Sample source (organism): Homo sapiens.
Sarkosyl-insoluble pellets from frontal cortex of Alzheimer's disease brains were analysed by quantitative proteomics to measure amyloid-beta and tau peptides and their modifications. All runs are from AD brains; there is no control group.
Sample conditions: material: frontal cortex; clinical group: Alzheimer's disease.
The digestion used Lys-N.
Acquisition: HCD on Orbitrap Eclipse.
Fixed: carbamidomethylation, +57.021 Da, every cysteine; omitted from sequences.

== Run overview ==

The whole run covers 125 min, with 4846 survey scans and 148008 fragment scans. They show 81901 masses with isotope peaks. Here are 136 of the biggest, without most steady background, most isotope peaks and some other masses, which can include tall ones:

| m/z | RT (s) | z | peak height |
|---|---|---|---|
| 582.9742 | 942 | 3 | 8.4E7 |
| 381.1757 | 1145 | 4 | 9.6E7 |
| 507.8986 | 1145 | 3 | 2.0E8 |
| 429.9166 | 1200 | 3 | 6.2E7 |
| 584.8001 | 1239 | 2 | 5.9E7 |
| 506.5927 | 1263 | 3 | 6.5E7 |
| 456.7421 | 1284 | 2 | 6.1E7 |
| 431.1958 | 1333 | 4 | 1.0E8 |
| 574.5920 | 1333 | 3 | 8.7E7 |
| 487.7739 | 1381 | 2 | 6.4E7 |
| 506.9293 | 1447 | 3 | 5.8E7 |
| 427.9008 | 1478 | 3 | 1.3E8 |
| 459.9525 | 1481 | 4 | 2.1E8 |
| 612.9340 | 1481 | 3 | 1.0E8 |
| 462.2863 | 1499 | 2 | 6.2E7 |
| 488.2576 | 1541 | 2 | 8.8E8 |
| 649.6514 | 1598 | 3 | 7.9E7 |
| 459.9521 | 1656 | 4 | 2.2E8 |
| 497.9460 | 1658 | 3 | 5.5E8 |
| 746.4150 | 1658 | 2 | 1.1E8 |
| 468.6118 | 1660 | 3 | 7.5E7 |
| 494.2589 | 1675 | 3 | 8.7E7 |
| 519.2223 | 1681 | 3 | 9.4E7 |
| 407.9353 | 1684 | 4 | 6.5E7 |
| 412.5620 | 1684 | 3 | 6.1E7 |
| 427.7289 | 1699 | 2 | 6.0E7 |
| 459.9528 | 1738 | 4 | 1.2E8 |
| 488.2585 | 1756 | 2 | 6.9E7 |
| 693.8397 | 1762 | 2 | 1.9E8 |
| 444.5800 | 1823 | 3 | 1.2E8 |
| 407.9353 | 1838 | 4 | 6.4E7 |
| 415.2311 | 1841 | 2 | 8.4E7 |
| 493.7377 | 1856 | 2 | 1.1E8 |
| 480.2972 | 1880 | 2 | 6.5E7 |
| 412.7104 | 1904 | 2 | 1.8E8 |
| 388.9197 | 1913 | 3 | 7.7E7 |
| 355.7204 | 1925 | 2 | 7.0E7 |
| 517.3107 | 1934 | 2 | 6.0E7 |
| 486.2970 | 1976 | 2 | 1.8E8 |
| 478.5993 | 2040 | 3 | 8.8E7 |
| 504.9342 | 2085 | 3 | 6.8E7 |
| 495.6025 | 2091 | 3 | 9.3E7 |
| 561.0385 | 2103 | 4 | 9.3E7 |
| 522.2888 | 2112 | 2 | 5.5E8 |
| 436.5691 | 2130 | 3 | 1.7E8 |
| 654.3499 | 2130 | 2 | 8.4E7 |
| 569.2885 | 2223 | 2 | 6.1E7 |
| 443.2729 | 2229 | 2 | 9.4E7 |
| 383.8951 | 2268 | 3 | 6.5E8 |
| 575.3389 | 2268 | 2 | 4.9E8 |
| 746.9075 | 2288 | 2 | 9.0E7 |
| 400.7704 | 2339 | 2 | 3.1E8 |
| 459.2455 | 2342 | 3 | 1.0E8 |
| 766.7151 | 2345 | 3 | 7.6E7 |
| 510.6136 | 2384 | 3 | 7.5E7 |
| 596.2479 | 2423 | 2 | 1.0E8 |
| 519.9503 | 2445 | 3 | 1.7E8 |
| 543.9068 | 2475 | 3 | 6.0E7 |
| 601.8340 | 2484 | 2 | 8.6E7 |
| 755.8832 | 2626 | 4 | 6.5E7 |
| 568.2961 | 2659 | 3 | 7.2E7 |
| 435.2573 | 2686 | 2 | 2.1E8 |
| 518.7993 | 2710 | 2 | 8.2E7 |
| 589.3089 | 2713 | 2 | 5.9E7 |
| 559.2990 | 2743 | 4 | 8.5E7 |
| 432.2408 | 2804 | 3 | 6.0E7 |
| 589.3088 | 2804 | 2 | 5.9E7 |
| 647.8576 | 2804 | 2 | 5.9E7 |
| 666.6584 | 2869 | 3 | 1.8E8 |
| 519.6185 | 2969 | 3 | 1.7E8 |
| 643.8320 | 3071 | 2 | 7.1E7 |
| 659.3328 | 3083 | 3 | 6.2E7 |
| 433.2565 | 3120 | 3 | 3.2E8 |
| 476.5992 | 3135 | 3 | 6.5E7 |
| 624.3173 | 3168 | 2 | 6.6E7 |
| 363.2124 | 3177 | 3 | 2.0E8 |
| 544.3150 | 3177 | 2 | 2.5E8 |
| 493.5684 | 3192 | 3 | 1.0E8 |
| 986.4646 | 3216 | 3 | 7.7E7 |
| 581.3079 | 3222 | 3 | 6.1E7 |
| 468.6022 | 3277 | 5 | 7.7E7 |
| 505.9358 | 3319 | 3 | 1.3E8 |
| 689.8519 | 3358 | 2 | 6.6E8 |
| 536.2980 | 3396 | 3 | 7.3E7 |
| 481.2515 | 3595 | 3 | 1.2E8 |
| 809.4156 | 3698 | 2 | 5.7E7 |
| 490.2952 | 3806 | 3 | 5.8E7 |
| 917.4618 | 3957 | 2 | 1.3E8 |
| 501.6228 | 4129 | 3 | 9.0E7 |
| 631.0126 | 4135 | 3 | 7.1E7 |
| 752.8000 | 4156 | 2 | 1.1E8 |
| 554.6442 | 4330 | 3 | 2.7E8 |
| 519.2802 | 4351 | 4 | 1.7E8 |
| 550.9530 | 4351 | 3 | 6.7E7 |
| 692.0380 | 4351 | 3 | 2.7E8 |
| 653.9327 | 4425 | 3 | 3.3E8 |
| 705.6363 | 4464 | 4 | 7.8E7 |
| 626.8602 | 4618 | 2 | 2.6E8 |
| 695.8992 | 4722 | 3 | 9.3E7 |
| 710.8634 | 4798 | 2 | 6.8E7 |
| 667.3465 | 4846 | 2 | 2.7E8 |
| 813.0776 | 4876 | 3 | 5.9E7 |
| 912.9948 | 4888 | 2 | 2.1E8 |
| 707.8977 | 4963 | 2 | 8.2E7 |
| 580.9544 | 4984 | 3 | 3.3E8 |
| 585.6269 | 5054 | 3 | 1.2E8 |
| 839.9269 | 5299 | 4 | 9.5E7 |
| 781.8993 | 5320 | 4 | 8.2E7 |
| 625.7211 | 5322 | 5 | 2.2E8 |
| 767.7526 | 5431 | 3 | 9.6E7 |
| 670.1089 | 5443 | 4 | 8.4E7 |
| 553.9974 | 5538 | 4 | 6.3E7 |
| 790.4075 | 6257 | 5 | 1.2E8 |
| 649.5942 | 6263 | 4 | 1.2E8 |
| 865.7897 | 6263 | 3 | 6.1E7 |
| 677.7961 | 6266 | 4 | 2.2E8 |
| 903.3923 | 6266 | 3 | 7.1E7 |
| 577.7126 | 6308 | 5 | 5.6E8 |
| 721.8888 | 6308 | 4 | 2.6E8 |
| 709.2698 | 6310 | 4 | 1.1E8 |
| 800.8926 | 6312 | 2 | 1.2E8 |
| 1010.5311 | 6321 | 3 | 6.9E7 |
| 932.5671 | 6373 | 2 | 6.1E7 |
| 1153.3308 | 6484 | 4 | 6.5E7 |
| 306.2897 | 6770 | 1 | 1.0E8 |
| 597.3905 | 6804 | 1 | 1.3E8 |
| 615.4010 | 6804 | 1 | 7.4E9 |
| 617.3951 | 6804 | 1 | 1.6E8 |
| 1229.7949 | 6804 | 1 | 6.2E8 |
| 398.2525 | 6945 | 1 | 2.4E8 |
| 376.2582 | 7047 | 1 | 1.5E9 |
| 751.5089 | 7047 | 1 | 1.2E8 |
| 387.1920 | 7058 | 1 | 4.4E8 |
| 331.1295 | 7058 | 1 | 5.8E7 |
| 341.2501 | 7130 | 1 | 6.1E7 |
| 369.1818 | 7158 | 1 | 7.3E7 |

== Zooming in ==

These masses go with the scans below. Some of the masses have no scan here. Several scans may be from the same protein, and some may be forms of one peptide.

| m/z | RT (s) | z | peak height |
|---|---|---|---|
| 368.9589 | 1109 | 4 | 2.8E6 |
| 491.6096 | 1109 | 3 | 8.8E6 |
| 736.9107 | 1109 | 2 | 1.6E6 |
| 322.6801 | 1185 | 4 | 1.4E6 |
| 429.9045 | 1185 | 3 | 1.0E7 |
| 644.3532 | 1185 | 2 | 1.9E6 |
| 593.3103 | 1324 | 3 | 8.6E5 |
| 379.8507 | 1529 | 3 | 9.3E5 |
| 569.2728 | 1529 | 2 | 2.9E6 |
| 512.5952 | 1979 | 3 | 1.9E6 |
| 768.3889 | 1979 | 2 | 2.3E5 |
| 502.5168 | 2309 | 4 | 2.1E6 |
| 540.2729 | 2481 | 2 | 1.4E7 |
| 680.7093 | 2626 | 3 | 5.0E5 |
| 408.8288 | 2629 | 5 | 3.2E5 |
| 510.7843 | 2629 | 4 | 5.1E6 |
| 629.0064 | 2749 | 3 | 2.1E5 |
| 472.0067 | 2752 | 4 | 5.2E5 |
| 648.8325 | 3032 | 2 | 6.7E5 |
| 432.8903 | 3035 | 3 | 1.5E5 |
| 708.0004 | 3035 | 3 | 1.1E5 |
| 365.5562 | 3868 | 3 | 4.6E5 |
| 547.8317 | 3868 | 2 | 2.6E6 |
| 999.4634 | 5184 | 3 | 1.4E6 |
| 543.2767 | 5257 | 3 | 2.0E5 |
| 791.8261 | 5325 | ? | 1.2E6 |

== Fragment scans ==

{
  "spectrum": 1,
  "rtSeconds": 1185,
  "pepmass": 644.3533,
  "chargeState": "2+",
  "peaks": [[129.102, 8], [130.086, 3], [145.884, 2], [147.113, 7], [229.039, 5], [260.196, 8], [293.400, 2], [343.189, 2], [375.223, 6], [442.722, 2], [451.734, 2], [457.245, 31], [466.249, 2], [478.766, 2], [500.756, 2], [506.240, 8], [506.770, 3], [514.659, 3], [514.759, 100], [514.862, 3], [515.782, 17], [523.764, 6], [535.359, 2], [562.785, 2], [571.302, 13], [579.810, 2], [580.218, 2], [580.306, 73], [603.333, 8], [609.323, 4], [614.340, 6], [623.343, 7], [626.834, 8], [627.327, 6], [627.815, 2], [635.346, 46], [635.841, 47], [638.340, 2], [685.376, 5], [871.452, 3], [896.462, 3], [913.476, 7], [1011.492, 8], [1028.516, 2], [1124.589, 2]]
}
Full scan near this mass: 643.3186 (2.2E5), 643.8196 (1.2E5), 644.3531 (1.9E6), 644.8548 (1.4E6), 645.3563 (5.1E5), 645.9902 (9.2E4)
Match: KERRDLDDLK
Estimated confidence: very high
Source protein: Sodium/potassium-transporting ATPase subunit alpha-3 (ATP1A3, P13637)
Interpreted peaks: y1 at 147.113, y2 at 260.196, y3 at 375.223, y5 at 603.333, y8 2+ at 515.782, y9 2+ at 580.306, b5 at 685.376, b5 2+ at 343.189, b7 at 913.476, b7 2+ at 457.245, b8 at 1028.516, b8 2+ at 514.759, b9 2+ at 571.302, y1-H2O at 129.102, y1-NH3 at 130.086, b7-NH3 at 896.462, b8-NH3 at 1011.492, b8-NH3 2+ at 506.240, b9-NH3 2+ at 562.785, prec-H2O 2+ at 635.346, prec-NH3 2+ at 635.841

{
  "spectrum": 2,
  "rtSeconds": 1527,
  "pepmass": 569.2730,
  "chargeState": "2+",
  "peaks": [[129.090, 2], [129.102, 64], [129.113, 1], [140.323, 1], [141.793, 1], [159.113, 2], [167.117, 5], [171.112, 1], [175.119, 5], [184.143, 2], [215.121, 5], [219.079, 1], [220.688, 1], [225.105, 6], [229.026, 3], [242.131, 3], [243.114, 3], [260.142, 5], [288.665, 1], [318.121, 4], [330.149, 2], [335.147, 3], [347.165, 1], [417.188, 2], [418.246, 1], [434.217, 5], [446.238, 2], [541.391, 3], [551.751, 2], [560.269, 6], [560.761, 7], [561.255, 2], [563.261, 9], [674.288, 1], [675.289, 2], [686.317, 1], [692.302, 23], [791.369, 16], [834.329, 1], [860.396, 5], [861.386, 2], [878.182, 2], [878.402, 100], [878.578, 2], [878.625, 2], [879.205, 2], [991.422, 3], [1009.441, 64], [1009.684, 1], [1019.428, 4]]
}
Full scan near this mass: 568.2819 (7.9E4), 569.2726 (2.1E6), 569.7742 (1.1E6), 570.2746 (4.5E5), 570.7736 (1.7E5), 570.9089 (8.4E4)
Match: KMSVEEVCR
Estimated confidence: very high
Source protein: Sodium/potassium-transporting ATPase subunit alpha-3 (ATP1A3, P13637)
Interpreted peaks: y1 at 175.119, y2 at 335.147, y3 at 434.217, y4 at 563.261, y5 at 692.302, y6 at 791.369, y7 at 878.402, y8 at 1009.441, b2 at 260.142, b4 at 446.238, y2-NH3 at 318.121, y3-NH3 at 417.188, y5-H2O at 674.288, y7-H2O at 860.396, y8-H2O at 991.422, b2-H2O at 242.131, b2-NH3 at 243.114, b3-NH3 at 330.149, b6-H2O at 686.317, a4 at 418.246, prec-H2O 2+ at 560.269, prec-NH3 2+ at 560.761, internal MS at 219.079, immonium R at 129.113

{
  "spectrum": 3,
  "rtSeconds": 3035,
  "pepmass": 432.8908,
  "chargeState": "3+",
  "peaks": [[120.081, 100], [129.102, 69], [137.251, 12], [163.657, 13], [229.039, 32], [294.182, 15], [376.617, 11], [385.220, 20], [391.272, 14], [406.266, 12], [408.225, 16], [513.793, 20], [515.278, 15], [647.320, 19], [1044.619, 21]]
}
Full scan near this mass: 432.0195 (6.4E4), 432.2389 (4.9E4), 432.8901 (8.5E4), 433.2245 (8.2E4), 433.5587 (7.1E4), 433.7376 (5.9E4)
Match: KQQFDLENKF
Estimated confidence: high
Source protein: Phosphoglucomutase-1 (PGM1, P36871)
Interpreted peaks: y2 at 294.182, y3 at 408.225, b3 at 385.220, b5 at 647.320, b2-H2O 2+ at 120.081

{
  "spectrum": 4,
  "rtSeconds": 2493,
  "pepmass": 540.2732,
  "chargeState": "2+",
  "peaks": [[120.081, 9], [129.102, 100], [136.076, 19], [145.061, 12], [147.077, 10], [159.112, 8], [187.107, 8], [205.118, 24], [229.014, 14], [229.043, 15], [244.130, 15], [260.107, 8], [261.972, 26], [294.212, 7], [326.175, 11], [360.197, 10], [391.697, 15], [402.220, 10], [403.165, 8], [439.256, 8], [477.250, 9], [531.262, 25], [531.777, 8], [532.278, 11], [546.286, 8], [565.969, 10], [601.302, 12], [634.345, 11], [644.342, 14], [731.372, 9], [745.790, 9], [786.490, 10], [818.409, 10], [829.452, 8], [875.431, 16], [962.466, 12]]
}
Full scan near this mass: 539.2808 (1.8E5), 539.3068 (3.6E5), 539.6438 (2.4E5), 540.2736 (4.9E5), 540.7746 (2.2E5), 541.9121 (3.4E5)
Match: KCIELSSGSV
Estimated confidence: very high
Source protein: Sodium/potassium-transporting ATPase subunit alpha-3 (ATP1A3, P13637)
Interpreted peaks: y2 at 205.118, b3 at 402.220, b4 at 531.262, b5 at 644.342, b6 at 731.372, b7 at 818.409, b8 at 875.431, b9 at 962.466, y2-H2O at 187.107, y3-H2O at 244.130, internal CIE at 403.165

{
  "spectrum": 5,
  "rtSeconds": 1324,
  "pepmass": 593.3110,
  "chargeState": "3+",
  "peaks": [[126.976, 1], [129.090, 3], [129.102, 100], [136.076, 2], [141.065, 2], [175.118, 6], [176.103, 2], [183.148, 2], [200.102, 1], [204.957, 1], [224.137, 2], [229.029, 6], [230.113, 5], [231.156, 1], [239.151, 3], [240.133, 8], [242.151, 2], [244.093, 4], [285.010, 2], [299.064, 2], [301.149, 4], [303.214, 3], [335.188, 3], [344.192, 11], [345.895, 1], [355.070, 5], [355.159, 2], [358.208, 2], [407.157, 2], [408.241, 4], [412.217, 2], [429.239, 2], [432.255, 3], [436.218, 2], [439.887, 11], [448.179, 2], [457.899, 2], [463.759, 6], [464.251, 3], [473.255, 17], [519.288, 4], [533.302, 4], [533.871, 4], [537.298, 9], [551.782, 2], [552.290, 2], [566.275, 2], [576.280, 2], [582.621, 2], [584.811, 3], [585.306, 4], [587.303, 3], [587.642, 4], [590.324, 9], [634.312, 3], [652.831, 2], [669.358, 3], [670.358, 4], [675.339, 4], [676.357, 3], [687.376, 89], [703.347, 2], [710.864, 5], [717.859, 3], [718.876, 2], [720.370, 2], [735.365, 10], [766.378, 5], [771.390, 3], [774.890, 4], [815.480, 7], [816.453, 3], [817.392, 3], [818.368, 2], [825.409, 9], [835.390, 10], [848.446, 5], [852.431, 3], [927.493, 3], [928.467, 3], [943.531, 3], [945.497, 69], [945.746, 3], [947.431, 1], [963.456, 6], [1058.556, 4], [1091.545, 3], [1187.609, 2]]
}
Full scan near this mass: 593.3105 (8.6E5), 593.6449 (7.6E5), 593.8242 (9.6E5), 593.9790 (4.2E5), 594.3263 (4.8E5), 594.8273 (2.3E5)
Match: KTQAYQDQKPGTSGLR
Estimated confidence: very high
Source protein: Phosphoglucomutase-1 (PGM1, P36871)
Interpreted peaks: y1 at 175.118, y4 at 432.255, y5 at 533.302, y6 at 590.324, y7 at 687.376, y7 2+ at 344.192, y8 at 815.480, y8 2+ at 408.241, y9 at 943.531, y10 at 1058.556, y12 2+ at 675.339, y13 2+ at 710.864, y14 2+ at 774.890, y15 2+ at 825.409, b3 at 358.208, b4 at 429.239, b6 at 720.370, b7 at 835.390, b8 at 963.456, b9 at 1091.545, y7-H2O at 669.358, y7-NH3 at 670.358, y7-H2O 2+ at 335.188, y9-NH3 2+ at 463.759, y11-H2O 2+ at 584.811, y14-NH3 2+ at 766.378, b4-NH3 at 412.217, b6-NH3 at 703.347, b7-NH3 at 818.368, prec-H2O 3+ at 587.303, prec-NH3 3+ at 587.642, internal QA at 200.102, internal TQ at 230.113, internal QD at 244.093, internal TQA at 301.149, internal YQD at 407.157, immonium Y at 136.076

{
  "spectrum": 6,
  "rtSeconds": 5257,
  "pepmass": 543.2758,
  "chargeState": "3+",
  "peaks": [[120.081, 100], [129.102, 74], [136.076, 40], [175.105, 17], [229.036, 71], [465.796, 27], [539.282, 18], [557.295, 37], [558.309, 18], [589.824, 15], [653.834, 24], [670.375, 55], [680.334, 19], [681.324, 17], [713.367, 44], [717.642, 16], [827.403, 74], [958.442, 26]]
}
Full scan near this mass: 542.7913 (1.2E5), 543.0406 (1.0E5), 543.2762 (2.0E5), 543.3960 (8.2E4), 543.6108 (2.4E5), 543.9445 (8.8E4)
Match: KDLEALMFDRSFVG
Estimated confidence: high
Source protein: Phosphoglucomutase-1 (PGM1, P36871)
Interpreted peaks: y2 at 175.105, y6 at 680.334, y7 at 827.403, y8 at 958.442, b5 at 557.295, b6 at 670.375, b5-H2O at 539.282, immonium F at 120.081

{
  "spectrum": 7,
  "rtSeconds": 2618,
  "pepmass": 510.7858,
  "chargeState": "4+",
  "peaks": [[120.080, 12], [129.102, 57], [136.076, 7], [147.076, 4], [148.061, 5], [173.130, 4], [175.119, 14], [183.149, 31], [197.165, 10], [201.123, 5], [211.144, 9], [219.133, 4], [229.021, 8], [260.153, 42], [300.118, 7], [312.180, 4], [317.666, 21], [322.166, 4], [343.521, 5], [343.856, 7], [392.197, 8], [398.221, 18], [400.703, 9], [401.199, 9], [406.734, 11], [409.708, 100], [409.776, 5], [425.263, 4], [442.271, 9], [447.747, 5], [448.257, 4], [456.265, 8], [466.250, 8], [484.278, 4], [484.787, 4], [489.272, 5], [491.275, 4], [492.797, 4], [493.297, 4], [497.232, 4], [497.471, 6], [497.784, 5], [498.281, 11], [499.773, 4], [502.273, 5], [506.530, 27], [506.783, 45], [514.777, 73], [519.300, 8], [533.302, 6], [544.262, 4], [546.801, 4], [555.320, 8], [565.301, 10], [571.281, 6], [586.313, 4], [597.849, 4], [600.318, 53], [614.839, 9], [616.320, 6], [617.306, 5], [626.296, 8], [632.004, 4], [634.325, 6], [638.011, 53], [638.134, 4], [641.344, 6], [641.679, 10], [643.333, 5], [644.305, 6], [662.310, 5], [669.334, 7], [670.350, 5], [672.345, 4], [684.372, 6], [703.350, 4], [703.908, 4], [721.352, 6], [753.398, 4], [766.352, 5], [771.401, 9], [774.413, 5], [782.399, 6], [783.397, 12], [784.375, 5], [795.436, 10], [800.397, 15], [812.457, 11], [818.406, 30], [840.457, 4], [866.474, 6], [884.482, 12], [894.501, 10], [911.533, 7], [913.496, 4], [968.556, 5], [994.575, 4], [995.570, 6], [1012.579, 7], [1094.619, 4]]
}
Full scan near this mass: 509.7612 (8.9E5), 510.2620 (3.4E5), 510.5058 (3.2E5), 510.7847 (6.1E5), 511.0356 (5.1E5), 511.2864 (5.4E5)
Match: KIGRIEDVTPIPSDSTRR
Estimated confidence: very high
Source protein: Small ribosomal subunit protein uS11 (RPS14, P62263)
Interpreted peaks: y1 at 175.119, y4 at 519.300, y4 2+ at 260.153, y5 at 634.325, y5 2+ at 317.666, y6 at 721.352, y7 at 818.406, y7 2+ at 409.708, y8 2+ at 466.250, y9 2+ at 514.777, y9 3+ at 343.521, y10 2+ at 565.301, y11 2+ at 614.839, y12 2+ at 672.345, y16 3+ at 600.318, y17 3+ at 638.011, b7 at 812.457, b7 2+ at 406.734, b8 at 911.533, b8 2+ at 456.265, b9 at 1012.579, b10 2+ at 555.320, b13 2+ at 703.908, y4-NH3 at 502.273, y5-H2O at 616.320, y5-NH3 at 617.306, y6-H2O at 703.350, y7-H2O at 800.397, y7-H2O 2+ at 400.703, y7-NH3 2+ at 401.199, y8-H2O at 913.496, b7-NH3 at 795.436, b7-NH3 2+ at 398.221, b8-NH3 at 894.501, b8-NH3 2+ at 447.747, b9-H2O at 994.575, b9-H2O 2+ at 497.784, b9-NH3 2+ at 498.281, b10-NH3 2+ at 546.801, prec-NH3 4+ at 506.530, internal VT-CO at 173.130, internal PI-CO at 183.149, internal VT at 201.123, internal PI at 211.144, internal PSD at 300.118, prec-NH3 4+ iso1 at 506.783

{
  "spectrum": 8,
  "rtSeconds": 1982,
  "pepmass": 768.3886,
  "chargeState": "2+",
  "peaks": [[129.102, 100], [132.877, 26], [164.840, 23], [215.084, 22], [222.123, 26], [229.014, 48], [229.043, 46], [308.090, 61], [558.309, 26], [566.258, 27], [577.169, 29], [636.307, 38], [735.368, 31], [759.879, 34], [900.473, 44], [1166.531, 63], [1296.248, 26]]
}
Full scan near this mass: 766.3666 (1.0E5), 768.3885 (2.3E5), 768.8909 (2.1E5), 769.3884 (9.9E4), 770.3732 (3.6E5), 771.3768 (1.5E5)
Match: KQLSESQVKSLCE
Estimated confidence: high
Source protein: Serine/threonine-protein phosphatase 2A catalytic subunit alpha isoform (PPP2CA, P67775)
Interpreted peaks: y2 at 308.090, y6 at 735.368, y10 at 1166.531, b8 at 900.473, b10 2+ at 558.309, prec-NH3 2+ at 759.879

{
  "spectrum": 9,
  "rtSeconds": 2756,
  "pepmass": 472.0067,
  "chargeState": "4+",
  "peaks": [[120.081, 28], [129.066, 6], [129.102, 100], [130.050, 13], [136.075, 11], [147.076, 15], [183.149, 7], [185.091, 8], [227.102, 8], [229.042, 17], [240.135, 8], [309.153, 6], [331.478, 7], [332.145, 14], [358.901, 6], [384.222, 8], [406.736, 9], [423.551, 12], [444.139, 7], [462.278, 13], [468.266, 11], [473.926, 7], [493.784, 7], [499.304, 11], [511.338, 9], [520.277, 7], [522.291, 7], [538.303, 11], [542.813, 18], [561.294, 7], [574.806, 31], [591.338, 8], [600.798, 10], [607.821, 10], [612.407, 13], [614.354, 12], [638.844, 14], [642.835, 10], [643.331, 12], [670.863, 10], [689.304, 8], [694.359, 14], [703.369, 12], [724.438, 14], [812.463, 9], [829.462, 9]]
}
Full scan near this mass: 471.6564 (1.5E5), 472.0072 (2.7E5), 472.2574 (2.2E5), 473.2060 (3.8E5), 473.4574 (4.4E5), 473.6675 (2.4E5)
Match: KTPGPGAQSALRALARSGM[Oxidation]
Estimated confidence: high
Source protein: Small ribosomal subunit protein uS11 (RPS14, P62263)
Interpreted peaks: y11 2+ at 574.806, y12 2+ at 638.844, y16 3+ at 520.277, b4 at 384.222, b6 at 538.303, y7-H2O at 703.369, y10-H2O 2+ at 522.291, y11-CH4SO 2+ at 542.813, y14-NH3 2+ at 694.359

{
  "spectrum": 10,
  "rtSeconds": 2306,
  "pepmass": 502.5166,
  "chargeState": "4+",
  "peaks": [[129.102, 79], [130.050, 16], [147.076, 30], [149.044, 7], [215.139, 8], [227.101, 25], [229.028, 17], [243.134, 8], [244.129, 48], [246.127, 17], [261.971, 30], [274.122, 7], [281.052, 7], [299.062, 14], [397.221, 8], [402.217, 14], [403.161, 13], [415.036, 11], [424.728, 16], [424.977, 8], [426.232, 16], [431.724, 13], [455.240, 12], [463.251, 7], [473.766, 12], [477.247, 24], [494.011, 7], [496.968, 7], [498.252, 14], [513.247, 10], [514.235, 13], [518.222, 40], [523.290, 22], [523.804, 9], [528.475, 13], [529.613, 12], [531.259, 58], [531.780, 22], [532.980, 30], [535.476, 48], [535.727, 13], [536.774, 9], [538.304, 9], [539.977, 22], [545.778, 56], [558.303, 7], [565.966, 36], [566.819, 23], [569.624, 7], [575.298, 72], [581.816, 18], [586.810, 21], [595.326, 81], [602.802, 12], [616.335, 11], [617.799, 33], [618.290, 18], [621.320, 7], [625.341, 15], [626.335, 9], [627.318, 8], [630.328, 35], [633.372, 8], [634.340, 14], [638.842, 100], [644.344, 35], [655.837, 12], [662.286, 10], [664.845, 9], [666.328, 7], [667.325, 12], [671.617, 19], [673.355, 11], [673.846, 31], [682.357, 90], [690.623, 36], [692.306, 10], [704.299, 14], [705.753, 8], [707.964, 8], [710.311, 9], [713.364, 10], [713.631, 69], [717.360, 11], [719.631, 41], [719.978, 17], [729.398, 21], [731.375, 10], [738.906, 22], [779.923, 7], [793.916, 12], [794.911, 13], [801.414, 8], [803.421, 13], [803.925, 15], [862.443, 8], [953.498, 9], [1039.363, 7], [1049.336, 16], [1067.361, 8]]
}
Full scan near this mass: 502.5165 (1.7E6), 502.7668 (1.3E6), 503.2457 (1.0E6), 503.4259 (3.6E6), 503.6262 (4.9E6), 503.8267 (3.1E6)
Against scan 4, this peptide measures about 927.51 Da heavier. Shared peaks include that scan's b3, b4, b5 and b6.
Match: KCIELSSGSVKLMRERN
Estimated confidence: very high
Source protein: Sodium/potassium-transporting ATPase subunit alpha-3 (ATP1A3, P13637)
Interpreted peaks: y7 2+ at 473.766, y9 2+ at 566.819, y10 3+ at 397.221, y11 2+ at 638.842, y11 3+ at 426.232, y12 2+ at 682.357, y12 3+ at 455.240, y13 2+ at 738.906, y14 2+ at 803.421, b3 at 402.217, b4 at 531.259, b5 at 644.344, b6 at 731.375, y9-NH3 2+ at 558.303, y11-NH3 2+ at 630.328, y12-H2O 2+ at 673.355, y12-NH3 2+ at 673.846, y14-NH3 2+ at 794.911, b4-H2O at 513.247, b4-NH3 at 514.235, b5-H2O at 626.335, b5-NH3 at 627.318, b6-H2O at 713.364, internal GSV at 244.129, internal CIE at 403.161, y14 2+ iso1 at 803.925

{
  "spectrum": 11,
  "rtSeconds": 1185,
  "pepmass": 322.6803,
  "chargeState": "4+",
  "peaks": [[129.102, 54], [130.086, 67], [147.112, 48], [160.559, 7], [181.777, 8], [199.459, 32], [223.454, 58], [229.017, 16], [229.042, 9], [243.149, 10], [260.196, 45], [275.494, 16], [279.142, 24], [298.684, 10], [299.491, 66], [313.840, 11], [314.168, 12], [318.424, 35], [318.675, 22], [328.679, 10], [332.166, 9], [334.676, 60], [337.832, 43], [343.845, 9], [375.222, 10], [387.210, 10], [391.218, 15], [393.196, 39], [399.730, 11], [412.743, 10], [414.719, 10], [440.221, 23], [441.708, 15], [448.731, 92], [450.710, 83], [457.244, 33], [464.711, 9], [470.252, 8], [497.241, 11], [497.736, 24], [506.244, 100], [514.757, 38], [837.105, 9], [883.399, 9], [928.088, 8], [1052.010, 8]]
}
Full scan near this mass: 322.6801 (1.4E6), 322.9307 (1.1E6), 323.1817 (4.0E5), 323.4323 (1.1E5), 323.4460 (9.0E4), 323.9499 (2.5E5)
The same neutral mass as scan 1, in a different charge state and at about the same time. Shared peaks include scan 1's b7 2+, b8 2+, y1, y2 and y3.
Match: KERRDLDDLK
Estimated confidence: very high
Source protein: Sodium/potassium-transporting ATPase subunit alpha-3 (ATP1A3, P13637)
Interpreted peaks: y1 at 147.112, y2 at 260.196, y3 at 375.222, y9 3+ at 387.210, b6 2+ at 399.730, b7 2+ at 457.244, b8 2+ at 514.757, y1-H2O at 129.102, y1-NH3 at 130.086, b5-NH3 2+ at 334.676, b6-NH3 2+ at 391.218, b7-NH3 2+ at 448.731, b8-NH3 2+ at 506.244, prec-NH3 4+ at 318.424, prec-NH3 4+ iso1 at 318.675

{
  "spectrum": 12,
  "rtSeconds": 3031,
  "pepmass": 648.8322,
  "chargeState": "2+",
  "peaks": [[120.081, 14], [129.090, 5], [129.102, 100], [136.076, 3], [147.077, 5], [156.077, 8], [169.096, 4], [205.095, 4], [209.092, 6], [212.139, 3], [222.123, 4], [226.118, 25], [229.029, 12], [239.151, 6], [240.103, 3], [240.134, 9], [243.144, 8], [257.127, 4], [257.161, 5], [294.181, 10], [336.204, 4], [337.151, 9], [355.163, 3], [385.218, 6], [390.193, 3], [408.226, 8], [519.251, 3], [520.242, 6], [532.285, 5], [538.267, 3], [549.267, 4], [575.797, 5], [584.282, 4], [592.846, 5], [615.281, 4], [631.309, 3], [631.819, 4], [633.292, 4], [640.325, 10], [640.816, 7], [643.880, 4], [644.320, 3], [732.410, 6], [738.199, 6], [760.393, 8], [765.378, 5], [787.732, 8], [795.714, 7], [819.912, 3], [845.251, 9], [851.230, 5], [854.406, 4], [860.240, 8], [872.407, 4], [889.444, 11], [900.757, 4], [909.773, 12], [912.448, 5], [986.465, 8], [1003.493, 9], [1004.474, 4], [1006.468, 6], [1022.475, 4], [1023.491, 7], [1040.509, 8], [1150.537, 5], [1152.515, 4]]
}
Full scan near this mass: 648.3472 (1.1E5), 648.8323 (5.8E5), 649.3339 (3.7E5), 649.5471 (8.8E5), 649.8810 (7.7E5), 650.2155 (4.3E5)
Same neutral mass as scan 3, at another charge and at about the same time. Recurring here: that scan's b3, y2 and y3.
Match: KQQFDLENKF
Estimated confidence: very high
Source protein: Phosphoglucomutase-1 (PGM1, P36871)
Interpreted peaks: y2 at 294.181, y3 at 408.226, y6 at 765.378, y7 at 912.448, y8 at 1040.509, b2 at 257.161, b3 at 385.218, b4 at 532.285, b6 at 760.393, b7 at 889.444, b8 at 1003.493, y4-H2O at 519.251, y4-NH3 at 520.242, y8-NH3 at 1023.491, b2-H2O at 239.151, b2-NH3 at 240.134, b7-NH3 at 872.407, b8-NH3 at 986.465, a6 at 732.410, prec-NH3 2+ at 640.325, immonium F at 120.081

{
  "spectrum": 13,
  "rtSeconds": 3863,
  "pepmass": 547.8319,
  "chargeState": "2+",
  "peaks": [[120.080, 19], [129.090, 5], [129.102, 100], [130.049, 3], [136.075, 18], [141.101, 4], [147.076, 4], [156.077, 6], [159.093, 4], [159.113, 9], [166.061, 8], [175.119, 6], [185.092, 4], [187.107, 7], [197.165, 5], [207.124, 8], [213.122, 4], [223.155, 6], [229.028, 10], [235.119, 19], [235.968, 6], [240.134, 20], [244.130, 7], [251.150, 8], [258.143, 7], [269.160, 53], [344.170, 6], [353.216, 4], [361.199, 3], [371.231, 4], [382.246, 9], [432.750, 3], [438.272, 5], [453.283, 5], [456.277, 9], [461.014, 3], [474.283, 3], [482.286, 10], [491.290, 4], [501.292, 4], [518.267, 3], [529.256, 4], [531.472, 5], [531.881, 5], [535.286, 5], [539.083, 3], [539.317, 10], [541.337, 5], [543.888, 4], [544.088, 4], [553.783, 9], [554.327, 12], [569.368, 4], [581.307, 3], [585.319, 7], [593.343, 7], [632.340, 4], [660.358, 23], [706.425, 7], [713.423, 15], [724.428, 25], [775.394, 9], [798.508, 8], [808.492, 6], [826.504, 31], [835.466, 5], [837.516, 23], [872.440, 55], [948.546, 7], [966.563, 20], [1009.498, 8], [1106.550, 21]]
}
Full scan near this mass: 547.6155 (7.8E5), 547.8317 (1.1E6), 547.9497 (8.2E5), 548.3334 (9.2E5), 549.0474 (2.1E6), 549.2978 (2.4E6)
Match: KELGITALHI
Estimated confidence: very high
Source protein: Small ribosomal subunit protein uS11 (RPS14, P62263)
Interpreted peaks: y2 at 269.160, y3 at 382.246, y4 at 453.283, y5 at 554.327, y7 at 724.428, y8 at 837.516, y9 at 966.563, b2 at 258.143, b3 at 371.231, b5 at 541.337, b7 at 713.423, b8 at 826.504, b9 2+ at 482.286, y2-H2O at 251.150, y7-H2O at 706.425, y9-H2O at 948.546, b2-H2O at 240.134, b3-H2O at 353.216, b8-H2O at 808.492, a8 at 798.508, prec-NH3 2+ at 539.317
Probably mixed in: KSVGYPHPDWIWR, 3+, precursor 547.62. Ions: y1 at 175.119, y2 at 361.199, y3 at 474.283, b5 at 535.286, b6 at 632.340, y4 at 660.358, y5 at 775.394, y6 at 872.440, y7 at 1009.498, y8 at 1106.550

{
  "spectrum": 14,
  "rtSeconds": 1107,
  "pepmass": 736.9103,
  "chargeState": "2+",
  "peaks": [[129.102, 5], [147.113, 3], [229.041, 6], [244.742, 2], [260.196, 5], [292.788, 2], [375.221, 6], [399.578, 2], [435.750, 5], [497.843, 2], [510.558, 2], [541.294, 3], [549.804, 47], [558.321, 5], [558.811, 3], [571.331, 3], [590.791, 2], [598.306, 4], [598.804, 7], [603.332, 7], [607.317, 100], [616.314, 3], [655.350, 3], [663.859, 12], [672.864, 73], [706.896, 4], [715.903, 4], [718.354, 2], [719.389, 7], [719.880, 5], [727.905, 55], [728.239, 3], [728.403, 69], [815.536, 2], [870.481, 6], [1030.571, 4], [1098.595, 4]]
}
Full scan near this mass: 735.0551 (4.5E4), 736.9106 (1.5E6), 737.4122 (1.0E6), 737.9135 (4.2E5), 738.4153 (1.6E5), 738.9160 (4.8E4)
Compared with scan 11, this peptide measures about 185.11 Da heavier. Recurring here: scan 11's y1, y2 and y3. Shifted by that mass, divided by the ion's charge: that scan's b7 2+ to 549.804 (b9 2+ here), b8 2+ to 607.317 (b10 2+ here).
Match: KGKERRDLDDLK
Estimated confidence: very high
Source protein: Sodium/potassium-transporting ATPase subunit alpha-3 (ATP1A3, P13637)
Interpreted peaks: y1 at 147.113, y2 at 260.196, y3 at 375.221, y5 at 603.332, y6 at 718.354, y8 at 1030.571, y11 2+ at 672.864, b7 at 870.481, b7 2+ at 435.750, b9 at 1098.595, b9 2+ at 549.804, b10 2+ at 607.317, b11 2+ at 663.859, y1-H2O at 129.102, b9-NH3 2+ at 541.294, b10-H2O 2+ at 598.306, b10-NH3 2+ at 598.804, b11-NH3 2+ at 655.350, prec-H2O 2+ at 727.905, prec-NH3 2+ at 728.403

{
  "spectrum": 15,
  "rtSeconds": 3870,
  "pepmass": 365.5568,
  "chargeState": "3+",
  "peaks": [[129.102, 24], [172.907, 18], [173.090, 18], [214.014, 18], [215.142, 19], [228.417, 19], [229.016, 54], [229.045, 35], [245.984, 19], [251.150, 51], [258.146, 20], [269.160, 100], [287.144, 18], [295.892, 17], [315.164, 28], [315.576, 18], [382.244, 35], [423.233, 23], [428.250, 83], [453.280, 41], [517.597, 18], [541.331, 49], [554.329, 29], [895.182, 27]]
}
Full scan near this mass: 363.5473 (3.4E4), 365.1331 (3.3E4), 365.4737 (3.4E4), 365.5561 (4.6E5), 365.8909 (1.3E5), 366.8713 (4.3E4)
The same neutral mass as scan 13, at another charge and at about the same time. The peaks in common include that scan's b2, b5, y2, y3, y4 and y5.
Match: KELGITALHI
Estimated confidence: very high
Source protein: Small ribosomal subunit protein uS11 (RPS14, P62263)
Interpreted peaks: y2 at 269.160, y3 at 382.244, y4 at 453.280, y5 at 554.329, b2 at 258.146, b4 at 428.250, b5 at 541.331, y2-H2O at 251.150, internal TA at 173.090, internal TALH at 423.233

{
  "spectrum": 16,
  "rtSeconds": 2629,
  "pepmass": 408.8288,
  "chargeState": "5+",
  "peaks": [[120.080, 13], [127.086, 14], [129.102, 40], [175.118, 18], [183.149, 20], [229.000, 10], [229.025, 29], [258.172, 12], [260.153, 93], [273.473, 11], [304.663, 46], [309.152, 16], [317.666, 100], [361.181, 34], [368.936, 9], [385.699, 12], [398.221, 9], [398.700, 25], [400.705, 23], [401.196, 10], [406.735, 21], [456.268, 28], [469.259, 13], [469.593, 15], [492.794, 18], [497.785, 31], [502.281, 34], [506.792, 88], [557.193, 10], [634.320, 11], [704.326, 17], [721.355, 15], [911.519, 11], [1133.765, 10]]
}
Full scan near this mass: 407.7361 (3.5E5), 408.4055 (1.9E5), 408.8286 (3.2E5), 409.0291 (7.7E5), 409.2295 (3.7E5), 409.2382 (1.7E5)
The same neutral mass as scan 7, at another charge and at about the same time. Recurring here: that scan's b7 2+, b8, b8 2+, y1, y4 2+, y5, y5 2+ and y6.
Match: KIGRIEDVTPIPSDSTRR
Estimated confidence: high
Source protein: Small ribosomal subunit protein uS11 (RPS14, P62263)
Interpreted peaks: y1 at 175.118, y4 2+ at 260.153, y5 at 634.320, y5 2+ at 317.666, y6 at 721.355, y6 2+ at 361.181, y7 3+ at 273.473, b7 2+ at 406.735, b8 at 911.519, b8 2+ at 456.268, b9 2+ at 506.792, y5-NH3 2+ at 309.152, y6-NH3 at 704.326, y7-H2O 2+ at 400.705, y7-NH3 2+ at 401.196, b7-NH3 2+ at 398.221, b9-H2O 2+ at 497.785

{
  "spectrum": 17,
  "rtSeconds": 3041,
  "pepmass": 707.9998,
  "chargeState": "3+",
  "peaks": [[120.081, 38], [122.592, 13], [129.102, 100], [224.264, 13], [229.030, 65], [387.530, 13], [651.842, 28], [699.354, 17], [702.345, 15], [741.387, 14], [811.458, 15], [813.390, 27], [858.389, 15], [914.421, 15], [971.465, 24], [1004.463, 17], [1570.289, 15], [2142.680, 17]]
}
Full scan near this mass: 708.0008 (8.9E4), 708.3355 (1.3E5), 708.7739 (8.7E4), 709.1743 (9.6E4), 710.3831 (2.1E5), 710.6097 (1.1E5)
Match: KLSLCGEESFGTGSDHIRE
Estimated confidence: low
Source protein: Phosphoglucomutase-1 (PGM1, P36871), if the peptide is right
Interpreted peaks: y7 at 813.390, y8 at 914.421, y9 at 971.465, b9 at 1004.463, immonium F at 120.081

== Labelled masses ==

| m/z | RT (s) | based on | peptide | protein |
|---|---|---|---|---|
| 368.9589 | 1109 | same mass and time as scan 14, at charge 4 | KGKERRDLDDLK | ATP1A3 |
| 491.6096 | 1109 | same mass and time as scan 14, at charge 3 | KGKERRDLDDLK | ATP1A3 |
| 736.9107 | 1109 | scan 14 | KGKERRDLDDLK | ATP1A3 |
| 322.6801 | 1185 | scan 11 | KERRDLDDLK | ATP1A3 |
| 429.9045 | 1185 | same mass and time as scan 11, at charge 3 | KERRDLDDLK | ATP1A3 |
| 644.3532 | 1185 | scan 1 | KERRDLDDLK | ATP1A3 |
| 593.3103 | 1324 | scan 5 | KTQAYQDQKPGTSGLR | PGM1 |
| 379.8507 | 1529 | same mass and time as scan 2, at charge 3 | KMSVEEVCR | ATP1A3 |
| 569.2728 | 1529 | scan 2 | KMSVEEVCR | ATP1A3 |
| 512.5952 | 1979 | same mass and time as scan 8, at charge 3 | KQLSESQVKSLCE | PPP2CA |
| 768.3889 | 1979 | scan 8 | KQLSESQVKSLCE | PPP2CA |
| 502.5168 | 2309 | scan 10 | KCIELSSGSVKLMRERN | ATP1A3 |
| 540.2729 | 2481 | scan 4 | KCIELSSGSV | ATP1A3 |
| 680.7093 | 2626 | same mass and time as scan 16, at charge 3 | KIGRIEDVTPIPSDSTRR | RPS14 |
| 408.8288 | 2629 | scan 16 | KIGRIEDVTPIPSDSTRR | RPS14 |
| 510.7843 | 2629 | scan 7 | KIGRIEDVTPIPSDSTRR | RPS14 |
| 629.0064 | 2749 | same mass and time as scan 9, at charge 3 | KTPGPGAQSALRALARSGM[Oxidation] | RPS14 |
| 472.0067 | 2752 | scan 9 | KTPGPGAQSALRALARSGM[Oxidation] | RPS14 |
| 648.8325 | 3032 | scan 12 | KQQFDLENKF | PGM1 |
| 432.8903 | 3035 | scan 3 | KQQFDLENKF | PGM1 |
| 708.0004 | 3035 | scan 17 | KLSLCGEESFGTGSDHIRE (uncertain) | PGM1, if the peptide is right |
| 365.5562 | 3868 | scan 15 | KELGITALHI | RPS14 |
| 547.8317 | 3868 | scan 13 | KELGITALHI | RPS14 |
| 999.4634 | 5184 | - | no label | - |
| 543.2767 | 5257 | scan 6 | KDLEALMFDRSFVG | PGM1 |
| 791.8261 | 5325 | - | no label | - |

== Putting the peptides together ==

- Scans 1, 2, 4, 10, 11 and 14: 5 peptides of Sodium/potassium-transporting ATPase subunit alpha-3 (ATP1A3, P13637). These scans cover residues 15-26, 35-43 and 448-464 of its 1013 residues.
- Scans 3, 5, 6 and 12: 3 peptides of Phosphoglucomutase-1 (PGM1, P36871). These scans cover residues 8-23, 172-181 and 443-456 of its 562 residues. Scan 17 may belong here too.
- Scans 7, 9, 13, 15 and 16: 3 peptides of Small ribosomal subunit protein uS11 (RPS14, P62263). These scans cover residues 86-95 and 106-142 of its 151 residues.